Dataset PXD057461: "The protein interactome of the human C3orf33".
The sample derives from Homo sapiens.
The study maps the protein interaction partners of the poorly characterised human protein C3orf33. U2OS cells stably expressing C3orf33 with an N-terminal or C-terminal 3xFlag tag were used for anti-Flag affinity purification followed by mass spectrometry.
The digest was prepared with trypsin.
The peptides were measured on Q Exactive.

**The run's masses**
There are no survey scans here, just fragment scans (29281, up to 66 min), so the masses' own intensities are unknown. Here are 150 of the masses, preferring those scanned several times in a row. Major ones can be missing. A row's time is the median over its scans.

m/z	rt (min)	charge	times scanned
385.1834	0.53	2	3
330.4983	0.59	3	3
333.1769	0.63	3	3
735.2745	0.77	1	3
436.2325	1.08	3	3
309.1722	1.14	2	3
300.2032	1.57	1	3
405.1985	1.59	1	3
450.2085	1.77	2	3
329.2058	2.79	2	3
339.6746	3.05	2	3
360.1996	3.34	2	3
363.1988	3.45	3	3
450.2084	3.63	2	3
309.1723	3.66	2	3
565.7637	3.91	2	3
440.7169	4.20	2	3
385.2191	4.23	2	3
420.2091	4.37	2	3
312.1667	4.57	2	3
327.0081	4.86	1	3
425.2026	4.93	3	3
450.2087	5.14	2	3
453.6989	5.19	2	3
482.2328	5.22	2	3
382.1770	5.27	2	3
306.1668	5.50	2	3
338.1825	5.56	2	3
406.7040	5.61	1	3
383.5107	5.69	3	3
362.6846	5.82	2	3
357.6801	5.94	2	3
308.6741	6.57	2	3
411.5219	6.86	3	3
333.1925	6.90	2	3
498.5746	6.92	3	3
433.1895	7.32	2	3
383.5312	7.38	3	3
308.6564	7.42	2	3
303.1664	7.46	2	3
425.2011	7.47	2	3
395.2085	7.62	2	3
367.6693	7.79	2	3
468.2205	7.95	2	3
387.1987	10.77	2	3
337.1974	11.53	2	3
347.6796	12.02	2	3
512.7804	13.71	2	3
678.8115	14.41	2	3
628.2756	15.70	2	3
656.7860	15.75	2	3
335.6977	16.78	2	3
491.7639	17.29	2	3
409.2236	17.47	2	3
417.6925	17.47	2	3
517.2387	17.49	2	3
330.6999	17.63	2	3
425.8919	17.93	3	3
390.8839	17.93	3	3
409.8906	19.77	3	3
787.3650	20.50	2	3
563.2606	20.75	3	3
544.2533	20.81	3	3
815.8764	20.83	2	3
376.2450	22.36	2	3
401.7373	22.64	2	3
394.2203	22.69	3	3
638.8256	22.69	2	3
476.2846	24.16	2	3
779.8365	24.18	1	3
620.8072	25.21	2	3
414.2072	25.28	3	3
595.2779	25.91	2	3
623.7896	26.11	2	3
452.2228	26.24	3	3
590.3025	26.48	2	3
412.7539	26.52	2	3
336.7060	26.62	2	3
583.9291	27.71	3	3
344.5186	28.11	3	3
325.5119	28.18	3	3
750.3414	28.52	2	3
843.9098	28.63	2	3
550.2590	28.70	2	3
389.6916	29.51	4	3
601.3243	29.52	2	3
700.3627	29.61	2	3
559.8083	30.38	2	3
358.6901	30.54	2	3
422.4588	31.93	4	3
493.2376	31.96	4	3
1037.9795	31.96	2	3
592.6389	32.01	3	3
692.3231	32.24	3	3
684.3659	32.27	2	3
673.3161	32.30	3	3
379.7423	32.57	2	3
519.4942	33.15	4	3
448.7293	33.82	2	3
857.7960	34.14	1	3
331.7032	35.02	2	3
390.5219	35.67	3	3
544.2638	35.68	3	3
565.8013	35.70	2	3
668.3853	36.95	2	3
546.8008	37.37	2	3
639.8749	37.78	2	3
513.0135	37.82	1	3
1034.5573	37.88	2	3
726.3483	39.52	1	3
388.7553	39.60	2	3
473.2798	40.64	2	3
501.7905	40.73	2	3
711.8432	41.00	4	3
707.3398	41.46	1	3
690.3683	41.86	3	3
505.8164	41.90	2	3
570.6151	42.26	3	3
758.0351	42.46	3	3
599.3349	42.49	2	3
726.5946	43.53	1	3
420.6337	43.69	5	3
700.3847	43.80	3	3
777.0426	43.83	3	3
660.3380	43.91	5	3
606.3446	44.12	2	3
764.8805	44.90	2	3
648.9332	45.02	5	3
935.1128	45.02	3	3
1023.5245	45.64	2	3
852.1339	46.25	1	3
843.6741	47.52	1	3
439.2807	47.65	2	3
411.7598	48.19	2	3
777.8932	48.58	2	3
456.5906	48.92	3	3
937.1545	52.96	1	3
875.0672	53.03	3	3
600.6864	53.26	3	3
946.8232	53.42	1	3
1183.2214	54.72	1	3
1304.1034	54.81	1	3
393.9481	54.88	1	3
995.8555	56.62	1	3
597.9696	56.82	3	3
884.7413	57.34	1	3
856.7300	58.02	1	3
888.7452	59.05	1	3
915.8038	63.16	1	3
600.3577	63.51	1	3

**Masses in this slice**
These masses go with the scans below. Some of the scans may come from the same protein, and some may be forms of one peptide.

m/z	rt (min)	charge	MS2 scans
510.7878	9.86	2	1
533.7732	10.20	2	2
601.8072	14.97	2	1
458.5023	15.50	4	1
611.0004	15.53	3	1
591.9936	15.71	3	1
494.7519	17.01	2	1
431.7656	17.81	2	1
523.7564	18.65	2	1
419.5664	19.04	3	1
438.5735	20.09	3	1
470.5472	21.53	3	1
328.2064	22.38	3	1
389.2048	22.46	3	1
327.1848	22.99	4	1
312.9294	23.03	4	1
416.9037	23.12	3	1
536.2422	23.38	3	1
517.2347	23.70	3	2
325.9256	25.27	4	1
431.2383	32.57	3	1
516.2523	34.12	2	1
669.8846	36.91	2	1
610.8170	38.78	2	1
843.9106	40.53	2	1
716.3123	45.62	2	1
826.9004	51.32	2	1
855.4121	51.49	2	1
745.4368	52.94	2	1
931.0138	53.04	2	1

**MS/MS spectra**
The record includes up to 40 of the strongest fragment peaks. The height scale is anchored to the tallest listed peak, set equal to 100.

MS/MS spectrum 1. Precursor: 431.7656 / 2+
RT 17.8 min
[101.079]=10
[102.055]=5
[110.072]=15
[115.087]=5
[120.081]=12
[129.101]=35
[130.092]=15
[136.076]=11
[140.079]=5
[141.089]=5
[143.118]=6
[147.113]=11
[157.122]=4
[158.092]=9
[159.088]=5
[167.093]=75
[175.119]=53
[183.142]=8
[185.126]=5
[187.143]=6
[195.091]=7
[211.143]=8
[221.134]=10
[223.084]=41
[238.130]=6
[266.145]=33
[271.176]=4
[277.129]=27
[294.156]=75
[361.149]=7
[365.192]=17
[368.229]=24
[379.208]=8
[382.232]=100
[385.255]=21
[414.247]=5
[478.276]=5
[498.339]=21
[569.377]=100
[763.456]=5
Proposed peptides:
- VH(+57.02)AIPLR (90%)
Assigned peaks:
  110.07 H immonium
  158.09 y1-17
  175.12 y1
  211.14 int. IP
  271.18 y2-17
  294.16 b2
  365.19 b3
  368.23 y3-17
  379.21 int. H(+57.02)AI
  382.23 y6^2+
  385.26 y3
  478.28 b4
  498.34 y4
  569.38 y5
  763.46 y6

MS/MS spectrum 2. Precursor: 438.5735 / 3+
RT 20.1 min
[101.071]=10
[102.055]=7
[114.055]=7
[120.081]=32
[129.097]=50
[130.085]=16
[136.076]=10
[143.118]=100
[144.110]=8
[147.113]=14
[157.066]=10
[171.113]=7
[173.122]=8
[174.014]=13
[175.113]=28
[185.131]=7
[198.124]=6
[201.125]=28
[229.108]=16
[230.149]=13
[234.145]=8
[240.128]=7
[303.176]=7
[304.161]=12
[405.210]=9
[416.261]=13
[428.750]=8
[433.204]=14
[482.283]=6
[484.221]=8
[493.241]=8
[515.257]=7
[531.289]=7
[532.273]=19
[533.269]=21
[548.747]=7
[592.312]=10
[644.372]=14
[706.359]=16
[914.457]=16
Proposed peptides:
- (+57.02)-ITKPDGIVEER (65%)
Assigned peaks:
  102.06 E immonium
  143.12 a1
  171.11 b1
  304.16 y2
  433.20 y3
  532.27 y4
  914.46 y8

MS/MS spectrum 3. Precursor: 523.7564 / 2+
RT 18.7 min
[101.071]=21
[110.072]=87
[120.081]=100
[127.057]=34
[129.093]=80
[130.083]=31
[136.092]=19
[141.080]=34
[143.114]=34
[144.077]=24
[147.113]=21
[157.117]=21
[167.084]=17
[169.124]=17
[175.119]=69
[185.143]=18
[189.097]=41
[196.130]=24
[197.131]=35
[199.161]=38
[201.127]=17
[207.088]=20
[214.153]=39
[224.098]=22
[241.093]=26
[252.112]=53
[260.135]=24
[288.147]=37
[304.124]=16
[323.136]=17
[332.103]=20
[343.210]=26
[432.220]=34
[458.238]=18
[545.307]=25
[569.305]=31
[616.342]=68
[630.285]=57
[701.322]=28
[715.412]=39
Proposed peptides:
- (+57.02)-NC(+57.02)VAIAADR (85%)
Assigned peaks:
  144.08 a1
  175.12 y1
  332.10 b2
  432.22 y4
  545.31 y5
  616.34 y6
  715.41 y7

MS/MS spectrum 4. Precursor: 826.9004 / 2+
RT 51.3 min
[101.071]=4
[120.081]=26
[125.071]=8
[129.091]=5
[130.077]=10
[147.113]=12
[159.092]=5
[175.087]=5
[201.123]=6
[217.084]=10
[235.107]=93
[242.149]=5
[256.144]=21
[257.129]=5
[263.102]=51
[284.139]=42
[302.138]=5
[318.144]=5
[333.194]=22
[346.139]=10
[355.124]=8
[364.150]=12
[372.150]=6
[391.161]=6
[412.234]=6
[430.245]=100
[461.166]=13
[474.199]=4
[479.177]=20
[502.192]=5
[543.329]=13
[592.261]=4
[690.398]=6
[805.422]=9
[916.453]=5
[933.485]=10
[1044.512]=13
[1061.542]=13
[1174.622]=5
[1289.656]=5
Proposed peptides:
- DFTDIQQDFLPWK (99%)
Assigned peaks:
  101.07 Q immonium
  120.08 F immonium
  147.11 y1
  159.09 W immonium
  217.08 int. TD
  235.11 a2
  242.15 int. IQ
  256.14 int. PW-28
  263.10 b2
  284.14 int. PW
  333.19 y2
  346.14 b3-18
  364.15 b3
  372.15 int. QQD
  391.16 int. QDF
  412.23 y3-18
  430.25 y3
  461.17 b4-18
  479.18 b4
  543.33 y4
  592.26 b5
  690.40 y5
  805.42 y6
  916.45 y7-17
  933.49 y7
  1044.51 y8-17
  1061.54 y8
  1174.62 y9
  1289.66 y10

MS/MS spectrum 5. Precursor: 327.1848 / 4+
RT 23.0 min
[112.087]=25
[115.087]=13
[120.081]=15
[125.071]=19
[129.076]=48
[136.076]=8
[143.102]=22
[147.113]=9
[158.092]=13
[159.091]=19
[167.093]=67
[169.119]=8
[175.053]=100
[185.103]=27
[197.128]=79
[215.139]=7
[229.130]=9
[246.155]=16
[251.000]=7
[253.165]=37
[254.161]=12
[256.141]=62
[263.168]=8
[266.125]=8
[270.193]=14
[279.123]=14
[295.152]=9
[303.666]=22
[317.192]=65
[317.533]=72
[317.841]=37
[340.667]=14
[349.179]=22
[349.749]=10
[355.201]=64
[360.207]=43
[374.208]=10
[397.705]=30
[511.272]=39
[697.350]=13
Proposed peptides:
- EILRPWH(+57.02)AAR (75%)
Assigned peaks:
  112.09 R-17 immonium
  158.09 y1-17
  159.09 W immonium
  215.14 a2
  229.13 y2-17
  246.16 y2
  256.14 y4^2+
  317.19 y3
  340.67 y5-17^2+
  349.18 y5^2+
  355.20 y8^3+
  397.71 y6^2+
  511.27 y4
  697.35 y5

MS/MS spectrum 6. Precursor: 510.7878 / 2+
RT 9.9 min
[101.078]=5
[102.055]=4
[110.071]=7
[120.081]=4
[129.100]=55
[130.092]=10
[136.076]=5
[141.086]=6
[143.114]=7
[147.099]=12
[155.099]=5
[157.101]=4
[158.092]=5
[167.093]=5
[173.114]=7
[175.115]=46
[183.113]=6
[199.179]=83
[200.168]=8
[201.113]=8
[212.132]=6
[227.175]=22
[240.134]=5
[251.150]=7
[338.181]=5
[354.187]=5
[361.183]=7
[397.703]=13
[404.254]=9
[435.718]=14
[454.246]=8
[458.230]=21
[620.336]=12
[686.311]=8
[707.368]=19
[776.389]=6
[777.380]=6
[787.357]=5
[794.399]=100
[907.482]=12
Proposed peptides:
- LLSSSETKR (99%)
Assigned peaks:
  102.06 E immonium
  158.09 y1-17
  199.18 a2
  227.18 b2
  354.19 y6^2+
  397.70 y7^2+
  454.25 y8^2+
  620.34 y5
  707.37 y6
  776.39 y7-18
  794.40 y7
  907.48 y8

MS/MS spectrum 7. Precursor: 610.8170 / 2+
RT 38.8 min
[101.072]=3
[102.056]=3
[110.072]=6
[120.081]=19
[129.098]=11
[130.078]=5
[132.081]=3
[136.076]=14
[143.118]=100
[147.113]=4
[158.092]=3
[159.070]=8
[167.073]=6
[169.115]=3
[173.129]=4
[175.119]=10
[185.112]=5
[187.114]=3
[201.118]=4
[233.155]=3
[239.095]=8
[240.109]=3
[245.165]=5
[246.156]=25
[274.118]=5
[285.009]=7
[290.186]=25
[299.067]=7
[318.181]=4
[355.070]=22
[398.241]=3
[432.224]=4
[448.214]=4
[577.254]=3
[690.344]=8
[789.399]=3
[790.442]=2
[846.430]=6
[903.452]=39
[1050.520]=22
Proposed peptides:
- (+57.02)-IFGGVLESDAR (85%)
Assigned peaks:
  102.06 E immonium
  120.08 F immonium
  143.12 a1
  158.09 y1-17
  175.12 y1
  246.16 y2
  290.19 a2
  318.18 b2
  432.22 b4
  448.21 y4
  577.25 y5
  690.34 y6
  846.43 y8
  903.45 y9
  1050.52 y10

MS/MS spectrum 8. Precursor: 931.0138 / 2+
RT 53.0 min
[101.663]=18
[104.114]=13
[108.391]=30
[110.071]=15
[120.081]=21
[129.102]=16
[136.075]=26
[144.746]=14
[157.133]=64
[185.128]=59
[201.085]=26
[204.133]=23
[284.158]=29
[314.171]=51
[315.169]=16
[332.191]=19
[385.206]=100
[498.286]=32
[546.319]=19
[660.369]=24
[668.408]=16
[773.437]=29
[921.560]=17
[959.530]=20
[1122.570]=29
Proposed peptides:
- AIEALLQYWINTLQGK (99%)
Assigned peaks:
  129.10 y1-18
  136.08 Y immonium
  157.13 a2
  185.13 b2
  201.09 int. EA
  204.13 y2
  314.17 b3
  315.17 y3-17
  332.19 y3
  385.21 b4
  498.29 b5
  546.32 y5
  660.37 y6
  773.44 y7
  959.53 y8
  1122.57 y9

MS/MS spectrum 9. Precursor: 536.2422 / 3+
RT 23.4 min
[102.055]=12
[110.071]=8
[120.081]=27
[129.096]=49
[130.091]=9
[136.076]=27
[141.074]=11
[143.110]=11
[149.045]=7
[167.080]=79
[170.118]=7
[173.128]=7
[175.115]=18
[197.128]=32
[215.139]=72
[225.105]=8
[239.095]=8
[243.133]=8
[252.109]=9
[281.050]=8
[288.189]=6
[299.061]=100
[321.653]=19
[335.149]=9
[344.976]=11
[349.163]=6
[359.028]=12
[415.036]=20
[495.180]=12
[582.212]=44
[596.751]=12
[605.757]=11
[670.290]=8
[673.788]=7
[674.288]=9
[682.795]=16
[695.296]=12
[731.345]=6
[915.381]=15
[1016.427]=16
Proposed peptides:
- ELPGH(+57.02)TGYLSC(+57.02)C(+57.02)R (75%)
Assigned peaks:
  102.06 a1
  110.07 H immonium
  136.08 Y immonium
  215.14 a2
  243.13 b2
  335.15 y2
  349.16 int. PGH(+57.02)
  495.18 y3
  582.21 y4
  596.75 y9-18^2+
  605.76 y9^2+
  670.29 int. PGH(+57.02)TGY
  673.79 y11-18^2+
  674.29 y11-17^2+
  682.80 y11^2+
  695.30 y5
  731.35 b7-18
  915.38 y7
  1016.43 y8

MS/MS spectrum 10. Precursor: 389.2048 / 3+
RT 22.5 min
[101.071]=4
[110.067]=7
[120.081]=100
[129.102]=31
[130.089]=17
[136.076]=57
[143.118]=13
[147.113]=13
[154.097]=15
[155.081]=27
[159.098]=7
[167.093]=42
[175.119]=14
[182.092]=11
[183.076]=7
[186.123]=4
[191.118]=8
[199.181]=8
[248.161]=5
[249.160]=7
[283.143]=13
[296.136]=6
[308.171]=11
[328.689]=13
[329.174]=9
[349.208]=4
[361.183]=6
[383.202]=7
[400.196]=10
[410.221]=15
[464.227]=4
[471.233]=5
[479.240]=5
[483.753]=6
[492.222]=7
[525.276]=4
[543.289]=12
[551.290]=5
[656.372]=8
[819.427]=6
Proposed peptides:
- QAFYLH(+57.02)TTK (90%)
Assigned peaks:
  101.07 a1
  120.08 F immonium
  129.10 y1-18
  136.08 Y immonium
  147.11 y1
  182.09 b2-18
  183.08 b2-17
  248.16 y2
  296.14 int. H(+57.02)T
  308.17 int. LH(+57.02)
  328.69 y5^2+
  349.21 y3
  383.20 precursor-18^3+
  400.20 b6-18^2+
  410.22 y6^2+
  471.23 int. YLH(+57.02)
  483.75 y7^2+
  492.22 b4-18
  525.28 y4-18
  543.29 y4
  656.37 y5
  819.43 y6

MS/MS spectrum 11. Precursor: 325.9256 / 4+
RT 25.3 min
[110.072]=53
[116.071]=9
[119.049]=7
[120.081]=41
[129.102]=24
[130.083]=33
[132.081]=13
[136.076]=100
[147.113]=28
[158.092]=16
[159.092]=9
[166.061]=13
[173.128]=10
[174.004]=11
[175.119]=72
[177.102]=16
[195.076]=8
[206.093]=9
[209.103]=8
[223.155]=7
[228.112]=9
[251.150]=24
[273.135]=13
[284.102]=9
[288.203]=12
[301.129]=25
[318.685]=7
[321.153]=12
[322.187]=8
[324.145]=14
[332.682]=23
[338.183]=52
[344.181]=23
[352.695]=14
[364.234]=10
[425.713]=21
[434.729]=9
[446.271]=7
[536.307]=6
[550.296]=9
Proposed peptides:
- YHIIHADIYR (99%)
Assigned peaks:
  110.07 H immonium
  136.08 Y immonium
  158.09 y1-17
  175.12 y1
  209.10 int. HA
  223.16 int. HI-28
  251.15 int. HI
  273.14 a2
  301.13 b2
  321.15 y2-17
  322.19 int. IHA
  332.68 b5^2+
  338.18 y2
  364.23 int. HII
  425.71 b7^2+

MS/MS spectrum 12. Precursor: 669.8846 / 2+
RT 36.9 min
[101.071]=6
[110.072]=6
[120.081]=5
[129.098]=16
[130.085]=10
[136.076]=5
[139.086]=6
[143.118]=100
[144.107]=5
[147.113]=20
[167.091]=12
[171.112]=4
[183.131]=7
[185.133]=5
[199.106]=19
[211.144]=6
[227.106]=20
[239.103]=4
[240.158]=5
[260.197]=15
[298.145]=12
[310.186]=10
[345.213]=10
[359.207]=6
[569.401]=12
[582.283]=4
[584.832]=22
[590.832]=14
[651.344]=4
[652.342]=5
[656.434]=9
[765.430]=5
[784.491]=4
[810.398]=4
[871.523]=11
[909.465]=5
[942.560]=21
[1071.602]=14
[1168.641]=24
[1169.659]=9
Proposed peptides:
- (+57.02)-LPEASQSPLVLK (90%)
Assigned peaks:
  101.07 Q immonium
  130.09 y1-17
  143.12 a1
  147.11 y1
  171.11 b1
  211.14 int. PL
  260.20 y2
  569.40 y5
  584.83 y11^2+
  656.43 y6
  784.49 y7
  871.52 y8
  942.56 y9
  1071.60 y10

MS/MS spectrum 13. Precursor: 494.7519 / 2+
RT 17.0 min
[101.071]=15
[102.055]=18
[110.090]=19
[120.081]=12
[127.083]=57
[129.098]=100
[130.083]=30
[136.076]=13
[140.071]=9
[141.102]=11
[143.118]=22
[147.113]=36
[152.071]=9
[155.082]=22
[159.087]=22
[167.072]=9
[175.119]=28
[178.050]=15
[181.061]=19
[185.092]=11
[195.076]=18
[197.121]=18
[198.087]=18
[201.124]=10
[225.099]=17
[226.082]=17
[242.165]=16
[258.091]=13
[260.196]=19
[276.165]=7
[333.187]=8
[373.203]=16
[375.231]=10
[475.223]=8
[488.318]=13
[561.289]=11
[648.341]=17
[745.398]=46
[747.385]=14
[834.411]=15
Proposed peptides:
- GPSSVE(+57.02)DIK (70%)
- GPSSVED(+57.02)IK (5%)
Too few site-determining ions to place the modification firmly.
Assigned peaks, taking the likeliest candidate:
  147.11 y1
  155.08 b2
  260.20 y2
  375.23 y3
  561.29 y4
  747.39 y6
  834.41 y7

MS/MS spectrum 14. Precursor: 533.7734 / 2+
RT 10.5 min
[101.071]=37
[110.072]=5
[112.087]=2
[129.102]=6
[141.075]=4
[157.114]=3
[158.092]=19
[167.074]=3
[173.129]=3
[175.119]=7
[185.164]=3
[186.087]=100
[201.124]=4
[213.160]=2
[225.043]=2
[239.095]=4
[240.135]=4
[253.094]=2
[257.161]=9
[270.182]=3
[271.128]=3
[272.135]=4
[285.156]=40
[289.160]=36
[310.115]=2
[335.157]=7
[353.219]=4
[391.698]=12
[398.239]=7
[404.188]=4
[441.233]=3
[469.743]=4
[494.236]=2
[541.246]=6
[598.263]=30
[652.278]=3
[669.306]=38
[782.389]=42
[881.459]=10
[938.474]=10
Proposed peptides:
- (+57.02)-AGVLAGHDNR (90%)
Assigned peaks:
  101.07 a1
  110.07 H immonium
  112.09 R-17 immonium
  158.09 a2
  175.12 y1
  185.16 int. VL-28
  186.09 b2
  213.16 int. VL
  253.09 int. HD
  257.16 a3
  270.18 int. GVL
  272.14 y2-17
  285.16 b3
  289.16 y2
  310.12 int. GHD
  335.16 y6^2+
  391.70 y7^2+
  398.24 b4
  404.19 y3
  441.23 y8^2+
  469.74 y9^2+
  541.25 y4
  598.26 y5
  652.28 y6-17
  669.31 y6
  782.39 y7
  881.46 y8
  938.47 y9

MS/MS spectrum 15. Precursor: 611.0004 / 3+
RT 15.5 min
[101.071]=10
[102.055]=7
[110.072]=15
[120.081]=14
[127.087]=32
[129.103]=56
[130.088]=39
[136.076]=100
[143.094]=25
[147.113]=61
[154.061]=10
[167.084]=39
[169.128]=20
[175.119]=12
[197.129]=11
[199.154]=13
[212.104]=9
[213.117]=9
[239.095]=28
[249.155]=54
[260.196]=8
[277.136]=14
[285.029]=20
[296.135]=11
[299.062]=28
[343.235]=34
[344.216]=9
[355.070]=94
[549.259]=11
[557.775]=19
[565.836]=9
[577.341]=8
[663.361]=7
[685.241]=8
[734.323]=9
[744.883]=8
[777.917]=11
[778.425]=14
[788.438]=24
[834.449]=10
Proposed peptides:
- (+57.02)-YLETHPRPPKPDPVK (20%)
- YLETH(+57.02)PRPPKPDPVK (15%)
Too few site-determining ions to place the modification firmly.
Assigned peaks, taking the likeliest candidate:
  102.06 E immonium
  110.07 H immonium
  129.10 y1-18
  130.09 y1-17
  136.08 Y immonium
  147.11 y1
  343.24 y3
  565.84 y10^2+
  744.88 b12^2+

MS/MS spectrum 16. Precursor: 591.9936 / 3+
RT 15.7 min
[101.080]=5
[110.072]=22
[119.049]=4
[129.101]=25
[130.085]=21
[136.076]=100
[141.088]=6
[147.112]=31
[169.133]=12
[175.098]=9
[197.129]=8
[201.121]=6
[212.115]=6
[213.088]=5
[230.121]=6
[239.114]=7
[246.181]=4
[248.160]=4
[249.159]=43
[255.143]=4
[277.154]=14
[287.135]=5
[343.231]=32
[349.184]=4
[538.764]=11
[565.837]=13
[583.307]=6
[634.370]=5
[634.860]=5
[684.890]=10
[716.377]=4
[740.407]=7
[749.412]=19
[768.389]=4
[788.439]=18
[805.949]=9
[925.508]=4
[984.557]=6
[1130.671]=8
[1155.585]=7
Proposed peptides:
- YLETHPRPPKPDPVK (99%)
Assigned peaks:
  110.07 H immonium
  129.10 y1-18
  130.09 y1-17
  136.08 Y immonium
  147.11 y1
  169.13 int. PV-28
  197.13 int. PV
  213.09 int. PD
  239.11 int. TH
  246.18 y2
  249.16 a2
  277.15 b2
  343.23 y3
  565.84 y10^2+
  634.37 y11^2+
  684.89 y12^2+
  716.38 b12^2+
  740.41 y13-18^2+
  749.41 y13^2+
  805.95 y14^2+
  1130.67 y10

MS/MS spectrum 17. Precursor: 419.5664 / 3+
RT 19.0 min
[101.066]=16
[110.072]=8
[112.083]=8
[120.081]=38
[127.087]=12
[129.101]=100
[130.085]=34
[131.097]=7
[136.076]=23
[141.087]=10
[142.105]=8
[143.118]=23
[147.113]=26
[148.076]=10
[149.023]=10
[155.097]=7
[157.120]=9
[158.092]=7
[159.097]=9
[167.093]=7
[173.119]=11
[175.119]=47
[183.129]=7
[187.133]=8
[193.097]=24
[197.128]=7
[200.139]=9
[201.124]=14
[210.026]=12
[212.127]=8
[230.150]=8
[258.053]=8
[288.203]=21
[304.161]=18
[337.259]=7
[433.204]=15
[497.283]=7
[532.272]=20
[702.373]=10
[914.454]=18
Proposed peptides:
- ITKPDGIVEER (99%)
Assigned peaks:
  158.09 y1-17
  175.12 y1
  197.13 b2-18
  304.16 y2
  433.20 y3
  532.27 y4
  702.37 y6
  914.45 y8

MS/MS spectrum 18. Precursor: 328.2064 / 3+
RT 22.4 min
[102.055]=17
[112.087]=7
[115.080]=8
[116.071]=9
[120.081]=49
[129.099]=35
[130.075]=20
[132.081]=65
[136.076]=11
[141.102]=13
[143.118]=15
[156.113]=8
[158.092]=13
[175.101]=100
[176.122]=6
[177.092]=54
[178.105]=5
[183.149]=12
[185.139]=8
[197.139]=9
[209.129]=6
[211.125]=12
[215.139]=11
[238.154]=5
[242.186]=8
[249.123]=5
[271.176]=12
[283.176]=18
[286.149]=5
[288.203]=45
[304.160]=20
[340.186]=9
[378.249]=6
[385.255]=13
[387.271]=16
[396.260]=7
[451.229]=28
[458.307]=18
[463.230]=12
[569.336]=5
Proposed peptides:
- (+57.02)-KPLEAVLR (40%)
- K(+57.02)PLEAVLR (5%)
Too few site-determining ions to place the modification firmly.
Assigned peaks, taking the likeliest candidate:
  102.06 E immonium
  112.09 R-17 immonium
  158.09 y1-17
  271.18 y2-17
  283.18 b2
  288.20 y2
  378.25 b3-18
  387.27 y3
  396.26 b3
  458.31 y4
  569.34 y5-18

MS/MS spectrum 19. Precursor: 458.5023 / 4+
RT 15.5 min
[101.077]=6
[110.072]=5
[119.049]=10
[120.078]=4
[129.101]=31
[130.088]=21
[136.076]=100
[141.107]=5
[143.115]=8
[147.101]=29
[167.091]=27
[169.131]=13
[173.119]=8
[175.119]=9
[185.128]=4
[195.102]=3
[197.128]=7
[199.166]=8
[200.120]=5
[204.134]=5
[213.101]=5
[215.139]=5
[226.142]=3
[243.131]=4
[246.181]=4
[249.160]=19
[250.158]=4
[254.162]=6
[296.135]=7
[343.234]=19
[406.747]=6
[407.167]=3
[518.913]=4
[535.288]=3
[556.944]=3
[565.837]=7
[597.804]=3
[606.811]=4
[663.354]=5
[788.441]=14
Proposed peptides:
- (+57.02)-YLETHPRPPKPDPVK (30%)
- YLETH(+57.02)PRPPKPDPVK (5%)
Too few site-determining ions to place the modification firmly.
Assigned peaks, taking the likeliest candidate:
  110.07 H immonium
  129.10 y1-18
  130.09 y1-17
  136.08 Y immonium
  246.18 y2
  343.23 y3
  535.29 int. PPKPD
  565.84 y10^2+

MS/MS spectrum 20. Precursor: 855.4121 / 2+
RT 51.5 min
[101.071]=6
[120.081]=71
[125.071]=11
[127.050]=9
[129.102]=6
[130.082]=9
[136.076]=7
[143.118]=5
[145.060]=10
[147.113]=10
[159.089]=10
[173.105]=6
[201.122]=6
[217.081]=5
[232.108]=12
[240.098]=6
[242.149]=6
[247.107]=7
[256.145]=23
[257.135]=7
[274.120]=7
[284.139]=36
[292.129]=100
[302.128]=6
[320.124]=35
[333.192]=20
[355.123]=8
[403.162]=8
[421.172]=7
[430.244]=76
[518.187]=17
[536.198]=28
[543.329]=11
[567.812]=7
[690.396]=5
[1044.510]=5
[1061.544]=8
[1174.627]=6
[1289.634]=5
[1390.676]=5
Compared with scan 4, this peptide measures about 57.02 Da heavier. Shared peaks include scan 4's y1, y2, y3, y4, y5, y8 and y9. Moved by the same mass: that scan's b2 to 320.12, b3 to 421.17, b4 to 536.20.
Proposed peptides:
- (+57.02)-DFTDIQQDFLPWK (60%)
- D(+57.02)FTDIQQDFLPWK (10%)
Too few site-determining ions to place the modification firmly.
Assigned peaks, taking the likeliest candidate:
  101.07 Q immonium
  120.08 F immonium
  129.10 y1-18
  145.06 a1
  147.11 y1
  159.09 W immonium
  217.08 int. TD
  242.15 int. IQ
  256.15 int. PW-28
  284.14 int. PW
  292.13 a2
  320.12 b2
  333.19 y2
  403.16 b3-18
  421.17 b3
  430.24 y3
  518.19 b4-18
  536.20 b4
  543.33 y4
  690.40 y5
  1044.51 y8-17
  1061.54 y8
  1174.63 y9

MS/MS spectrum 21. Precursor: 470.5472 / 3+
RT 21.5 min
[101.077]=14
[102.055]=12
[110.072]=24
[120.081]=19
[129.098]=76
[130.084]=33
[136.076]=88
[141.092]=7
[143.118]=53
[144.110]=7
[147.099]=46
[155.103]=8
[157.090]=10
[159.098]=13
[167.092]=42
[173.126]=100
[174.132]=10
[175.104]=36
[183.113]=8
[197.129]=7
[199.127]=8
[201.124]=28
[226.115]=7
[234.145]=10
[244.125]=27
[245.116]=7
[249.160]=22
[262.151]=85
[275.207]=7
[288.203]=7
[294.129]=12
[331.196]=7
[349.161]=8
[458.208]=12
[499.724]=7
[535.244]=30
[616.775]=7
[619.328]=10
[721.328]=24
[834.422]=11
Proposed peptides:
- IYAM(+15.99)H(+57.02)WGTDSR (40%)
Assigned peaks:
  110.07 H immonium
  136.08 Y immonium
  249.16 a2
  262.15 y2
  458.21 y7^2+
  535.24 y5
  721.33 y6

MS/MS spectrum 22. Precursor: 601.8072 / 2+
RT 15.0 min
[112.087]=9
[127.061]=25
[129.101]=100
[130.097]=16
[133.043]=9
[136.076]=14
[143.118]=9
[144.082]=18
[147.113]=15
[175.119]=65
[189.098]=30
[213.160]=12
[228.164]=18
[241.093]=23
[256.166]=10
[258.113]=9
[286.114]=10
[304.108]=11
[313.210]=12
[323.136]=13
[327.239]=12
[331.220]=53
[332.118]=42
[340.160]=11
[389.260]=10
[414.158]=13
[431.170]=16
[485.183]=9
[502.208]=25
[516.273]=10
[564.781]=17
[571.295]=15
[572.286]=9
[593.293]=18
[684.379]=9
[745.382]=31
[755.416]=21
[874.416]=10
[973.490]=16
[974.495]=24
Proposed peptides:
- (+57.02)-NC(+57.02)VAIAADRR (90%)
Assigned peaks:
  112.09 R-17 immonium
  133.04 C(cam) immonium
  175.12 y1
  256.17 int. AIA
  304.11 a2
  313.21 y2-18
  331.22 y2
  431.17 b3
  485.18 b4-17
  502.21 b4
  516.27 y9^2+
  571.30 y5-17
  593.29 precursor-17^2+
  684.38 y6-17
  755.42 y7-17

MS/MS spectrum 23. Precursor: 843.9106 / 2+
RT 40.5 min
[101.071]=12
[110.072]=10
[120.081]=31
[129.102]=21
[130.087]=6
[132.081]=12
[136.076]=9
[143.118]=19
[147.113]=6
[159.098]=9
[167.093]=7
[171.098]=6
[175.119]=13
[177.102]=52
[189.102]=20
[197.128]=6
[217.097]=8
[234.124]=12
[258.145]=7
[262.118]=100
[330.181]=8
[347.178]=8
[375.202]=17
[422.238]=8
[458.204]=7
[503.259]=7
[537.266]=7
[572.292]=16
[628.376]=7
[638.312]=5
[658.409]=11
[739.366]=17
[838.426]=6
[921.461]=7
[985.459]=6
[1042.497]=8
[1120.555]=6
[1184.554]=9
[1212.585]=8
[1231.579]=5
Proposed peptides:
- (+57.02)-FGIQAQM(+15.99)VTTDFQK (75%)
Assigned peaks:
  101.07 Q immonium
  120.08 F immonium
  129.10 y1-18
  130.09 y1-17
  147.11 y1
  177.10 a1
  234.12 a2
  258.15 y2-17
  262.12 b2
  375.20 b3
  422.24 y3
  503.26 b4
  537.27 y4
  638.31 y5
  739.37 y6
  838.43 y7
  921.46 y8-64
  985.46 y8
  1120.56 y10-64
  1184.55 y10

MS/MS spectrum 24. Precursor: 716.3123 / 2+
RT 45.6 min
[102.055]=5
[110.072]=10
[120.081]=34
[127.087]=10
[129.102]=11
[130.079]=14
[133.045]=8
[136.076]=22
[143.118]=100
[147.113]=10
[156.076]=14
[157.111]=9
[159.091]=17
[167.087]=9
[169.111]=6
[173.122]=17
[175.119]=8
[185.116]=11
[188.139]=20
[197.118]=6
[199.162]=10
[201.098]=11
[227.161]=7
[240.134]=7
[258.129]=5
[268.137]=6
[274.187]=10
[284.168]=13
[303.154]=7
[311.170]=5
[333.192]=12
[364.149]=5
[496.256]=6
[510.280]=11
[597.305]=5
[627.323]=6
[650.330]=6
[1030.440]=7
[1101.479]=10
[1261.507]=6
Proposed peptides:
- (+57.02)-LC(+57.02)ASC(+57.02)WTYWK (75%)
Assigned peaks:
  129.10 y1-18
  133.05 C(cam) immonium
  136.08 Y immonium
  143.12 a1
  147.11 y1
  159.09 W immonium
  303.15 a2
  333.19 y2
  496.26 y3
  597.31 y4
  1030.44 y7
  1101.48 y8
  1261.51 y9

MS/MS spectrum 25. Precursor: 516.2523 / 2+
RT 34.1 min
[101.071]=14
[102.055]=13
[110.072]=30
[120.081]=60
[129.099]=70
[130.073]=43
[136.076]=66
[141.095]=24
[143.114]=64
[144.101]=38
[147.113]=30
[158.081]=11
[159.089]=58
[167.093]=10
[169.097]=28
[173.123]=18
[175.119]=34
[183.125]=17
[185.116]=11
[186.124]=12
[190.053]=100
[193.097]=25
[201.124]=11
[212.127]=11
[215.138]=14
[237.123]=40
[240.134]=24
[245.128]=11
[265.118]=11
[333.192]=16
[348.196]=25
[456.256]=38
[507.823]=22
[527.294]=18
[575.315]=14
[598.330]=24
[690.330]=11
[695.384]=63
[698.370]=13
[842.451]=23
Proposed peptides:
- (+42.01)-M(+15.99)FPAAPSPR (99%)
Assigned peaks:
  120.08 F immonium
  175.12 y1
  190.05 b1
  240.13 int. PAA
  348.20 y7^2+
  456.26 y4
  527.29 y5
  598.33 y6
  695.38 y7
  842.45 y8

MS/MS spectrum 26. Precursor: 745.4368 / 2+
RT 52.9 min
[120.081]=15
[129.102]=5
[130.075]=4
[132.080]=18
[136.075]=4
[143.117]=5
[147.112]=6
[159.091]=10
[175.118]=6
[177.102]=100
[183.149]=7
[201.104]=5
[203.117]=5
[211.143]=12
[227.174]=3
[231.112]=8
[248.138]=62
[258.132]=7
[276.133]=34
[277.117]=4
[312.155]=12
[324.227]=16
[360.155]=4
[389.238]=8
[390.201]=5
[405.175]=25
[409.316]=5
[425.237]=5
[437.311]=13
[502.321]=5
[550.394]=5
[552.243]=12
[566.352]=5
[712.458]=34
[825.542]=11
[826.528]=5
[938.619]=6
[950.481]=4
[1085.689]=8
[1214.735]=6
Proposed peptides:
- (+57.02)-FAEFLLPLLIEK (70%)
Assigned peaks:
  120.08 F immonium
  129.10 y1-18
  147.11 y1
  177.10 a1
  183.15 int. LP-28
  211.14 int. LP
  227.17 int. LL
  248.14 a2
  276.13 b2
  277.12 int. EF
  324.23 int. LLP
  389.24 y3
  390.20 int. EFL
  405.18 b3
  437.31 int. LLPL
  502.32 y4
  552.24 b4
  566.35 int. PLLIE
  712.46 y6
  825.54 y7
  938.62 y8
  1085.69 y9

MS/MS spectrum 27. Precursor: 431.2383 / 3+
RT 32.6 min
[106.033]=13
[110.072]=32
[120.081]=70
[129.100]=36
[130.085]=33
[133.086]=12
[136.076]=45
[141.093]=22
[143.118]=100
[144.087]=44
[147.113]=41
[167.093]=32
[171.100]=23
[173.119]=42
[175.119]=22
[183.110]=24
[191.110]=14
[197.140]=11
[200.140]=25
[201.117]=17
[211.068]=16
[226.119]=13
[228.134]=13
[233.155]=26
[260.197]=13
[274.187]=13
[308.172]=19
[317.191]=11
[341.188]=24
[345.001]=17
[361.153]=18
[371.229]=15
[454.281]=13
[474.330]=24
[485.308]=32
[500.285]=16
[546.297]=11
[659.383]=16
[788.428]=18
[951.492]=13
Proposed peptides:
- LNLYELKE(+57.02)GR (45%)
- LNLYELK(+57.02)EGR (30%)
Too few site-determining ions to place the modification firmly.
Assigned peaks, taking the likeliest candidate:
  136.08 Y immonium
  175.12 y1
  200.14 a2
  228.13 b2
  546.30 y4
  659.38 y5
  788.43 y6
  951.49 y7

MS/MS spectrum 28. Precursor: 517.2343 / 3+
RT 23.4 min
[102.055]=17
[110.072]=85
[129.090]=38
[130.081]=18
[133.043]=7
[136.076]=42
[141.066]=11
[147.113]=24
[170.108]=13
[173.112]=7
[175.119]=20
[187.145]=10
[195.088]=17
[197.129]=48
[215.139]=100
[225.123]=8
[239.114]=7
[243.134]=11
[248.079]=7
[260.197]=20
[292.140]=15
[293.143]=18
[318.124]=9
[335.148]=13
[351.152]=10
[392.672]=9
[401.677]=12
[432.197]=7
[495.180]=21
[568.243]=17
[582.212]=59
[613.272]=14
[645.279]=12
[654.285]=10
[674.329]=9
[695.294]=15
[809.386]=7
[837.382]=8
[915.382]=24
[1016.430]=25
Proposed peptides:
- ELPGHTGYLSC(+57.02)C(+57.02)R (99%)
Assigned peaks:
  102.06 a1
  110.07 H immonium
  133.04 C(cam) immonium
  136.08 Y immonium
  175.12 y1
  195.09 int. GH
  215.14 a2
  225.12 b2-18
  239.11 int. HT
  243.13 b2
  292.14 int. PGH
  318.12 y2-17
  335.15 y2
  495.18 y3
  568.24 y9-18^2+
  582.21 y4
  613.27 int. PGHTGY
  645.28 y11-18^2+
  654.29 y11^2+
  674.33 b7-18
  695.29 y5
  837.38 b8-18
  915.38 y7
  1016.43 y8

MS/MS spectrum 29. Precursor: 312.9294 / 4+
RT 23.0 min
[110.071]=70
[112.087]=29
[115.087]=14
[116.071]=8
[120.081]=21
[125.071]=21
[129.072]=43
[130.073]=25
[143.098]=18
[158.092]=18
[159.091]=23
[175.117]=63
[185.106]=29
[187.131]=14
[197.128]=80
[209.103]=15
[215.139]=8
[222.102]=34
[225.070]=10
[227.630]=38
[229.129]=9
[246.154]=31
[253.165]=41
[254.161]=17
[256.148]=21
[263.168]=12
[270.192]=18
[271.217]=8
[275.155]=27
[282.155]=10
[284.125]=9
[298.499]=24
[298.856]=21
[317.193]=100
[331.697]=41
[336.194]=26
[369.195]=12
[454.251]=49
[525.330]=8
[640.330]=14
Proposed peptides:
- EILRPWHAAR (99%)
Assigned peaks:
  110.07 H immonium
  112.09 R-17 immonium
  158.09 y1-17
  159.09 W immonium
  175.12 y1
  209.10 int. HA
  215.14 a2
  227.63 y4^2+
  229.13 y2-17
  246.15 y2
  254.16 int. RP
  270.19 int. LR
  298.50 y7^3+
  317.19 y3
  336.19 y8^3+
  369.20 y6^2+
  454.25 y4
  640.33 y5

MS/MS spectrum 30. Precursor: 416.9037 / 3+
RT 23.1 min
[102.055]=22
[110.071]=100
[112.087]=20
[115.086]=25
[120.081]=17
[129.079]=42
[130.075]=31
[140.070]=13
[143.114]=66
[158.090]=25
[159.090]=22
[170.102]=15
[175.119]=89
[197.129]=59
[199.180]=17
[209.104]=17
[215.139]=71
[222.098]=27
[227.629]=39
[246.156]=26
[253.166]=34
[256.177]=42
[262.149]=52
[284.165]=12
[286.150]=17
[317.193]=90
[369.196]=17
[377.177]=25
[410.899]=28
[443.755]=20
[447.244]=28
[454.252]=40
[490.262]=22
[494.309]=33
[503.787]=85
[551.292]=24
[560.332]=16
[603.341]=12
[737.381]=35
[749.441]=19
The same neutral mass as scan 29, at another charge and at about the same time. The peaks in common include that scan's y1, y2, y3, y4, y4^2+ and y6^2+.
Proposed peptides:
- EILRPWHAAR (99%)
Assigned peaks:
  102.06 a1
  110.07 H immonium
  112.09 R-17 immonium
  158.09 y1-17
  159.09 W immonium
  175.12 y1
  209.10 int. HA
  215.14 a2
  227.63 y4^2+
  246.16 y2
  317.19 y3
  369.20 y6^2+
  410.90 precursor-18^3+
  447.24 y7^2+
  454.25 y4
  494.31 b4-18
  503.79 y8^2+
  560.33 y9^2+
  737.38 y6

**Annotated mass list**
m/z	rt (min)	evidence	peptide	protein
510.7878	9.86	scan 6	LLSSSETKR	MTA1
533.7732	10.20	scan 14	(+57.02)-AGVLAGHDNR	GNB2 (or a close relative)
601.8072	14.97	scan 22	(+57.02)-NC(+57.02)VAIAADRR	PSMB3
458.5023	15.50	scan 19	(+57.02)-YLETHPRPPKPDPVK (only a guess)	MTA1, if the peptide is right
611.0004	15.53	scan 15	(+57.02)-YLETHPRPPKPDPVK (only a guess)	MTA1, if the peptide is right
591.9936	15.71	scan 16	YLETHPRPPKPDPVK	MTA1
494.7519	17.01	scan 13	GPSSVE(+57.02)DIK (uncertain)	NPM1, if the peptide is right
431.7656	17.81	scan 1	VH(+57.02)AIPLR	GNB2 (or a close relative)
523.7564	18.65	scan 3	(+57.02)-NC(+57.02)VAIAADR	PSMB3
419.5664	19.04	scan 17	ITKPDGIVEER	HAX1
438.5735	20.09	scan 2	(+57.02)-ITKPDGIVEER (uncertain)	HAX1, if the peptide is right
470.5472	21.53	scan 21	IYAM(+15.99)H(+57.02)WGTDSR (only a guess)	GNB2 (or a close relative), if the peptide is right
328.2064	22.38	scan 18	(+57.02)-KPLEAVLR (only a guess)	MTA1, if the peptide is right
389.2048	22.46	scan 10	QAFYLH(+57.02)TTK	MTA1
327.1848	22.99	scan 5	EILRPWH(+57.02)AAR (uncertain)	MTA1, if the peptide is right
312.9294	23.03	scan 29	EILRPWHAAR	MTA1
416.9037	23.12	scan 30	EILRPWHAAR	MTA1
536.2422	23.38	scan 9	ELPGH(+57.02)TGYLSC(+57.02)C(+57.02)R (uncertain)	GNB2 (or a close relative), if the peptide is right
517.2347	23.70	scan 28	ELPGHTGYLSC(+57.02)C(+57.02)R	GNB2 (or a close relative)
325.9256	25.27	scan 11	YHIIHADIYR	MARS1
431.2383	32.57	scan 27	LNLYELKE(+57.02)GR (only a guess)	PSMB3, if the peptide is right
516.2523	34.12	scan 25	(+42.01)-M(+15.99)FPAAPSPR	NUP133
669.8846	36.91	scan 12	(+57.02)-LPEASQSPLVLK	MTA1
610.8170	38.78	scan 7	(+57.02)-IFGGVLESDAR	HAX1
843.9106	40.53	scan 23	(+57.02)-FGIQAQM(+15.99)VTTDFQK (uncertain)	PSMB3, if the peptide is right
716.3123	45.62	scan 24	(+57.02)-LC(+57.02)ASC(+57.02)WTYWK (uncertain)	MTA1, if the peptide is right
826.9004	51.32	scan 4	DFTDIQQDFLPWK	MTA1
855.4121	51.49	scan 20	(+57.02)-DFTDIQQDFLPWK (uncertain)	MTA1, if the peptide is right
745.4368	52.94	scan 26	(+57.02)-FAEFLLPLLIEK (uncertain)	MMS19, if the peptide is right
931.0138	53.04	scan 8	AIEALLQYWINTLQGK	MRS2

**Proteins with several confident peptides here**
- Scans 1, 14 and 28: 3 peptides of Guanine nucleotide-binding protein G(I)/G(S)/G(T) subunit beta-2 (GNB2, P62879). These scans cover residues 90-96, 138-150 and 305-314 of its 340 residues. Each could also come from a close relative. Scans 9 and 21 may belong here too.
- Scans 3 and 22: 2 peptides of Proteasome subunit beta type-3 (PSMB3, P49720). These scans cover residues 18-27 of its 205 residues. Scans 23 and 27 may belong here too.
- Scans 4, 6, 10, 12, 16, 29 and 30: 6 peptides of Metastasis-associated protein MTA1 (MTA1, Q13330). These scans cover residues 306-318, 469-477, 488-497, 516-527, 540-554 and 671-679 of its 715 residues. Scans 5, 15, 18, 19, 20 and 24 may belong here too.
- Scans 7 and 17: 2 peptides of HCLS1-associated protein X-1 (HAX1, O00165). These scans cover residues 140-150 and 216-226 of its 279 residues. Scan 2 may belong here too.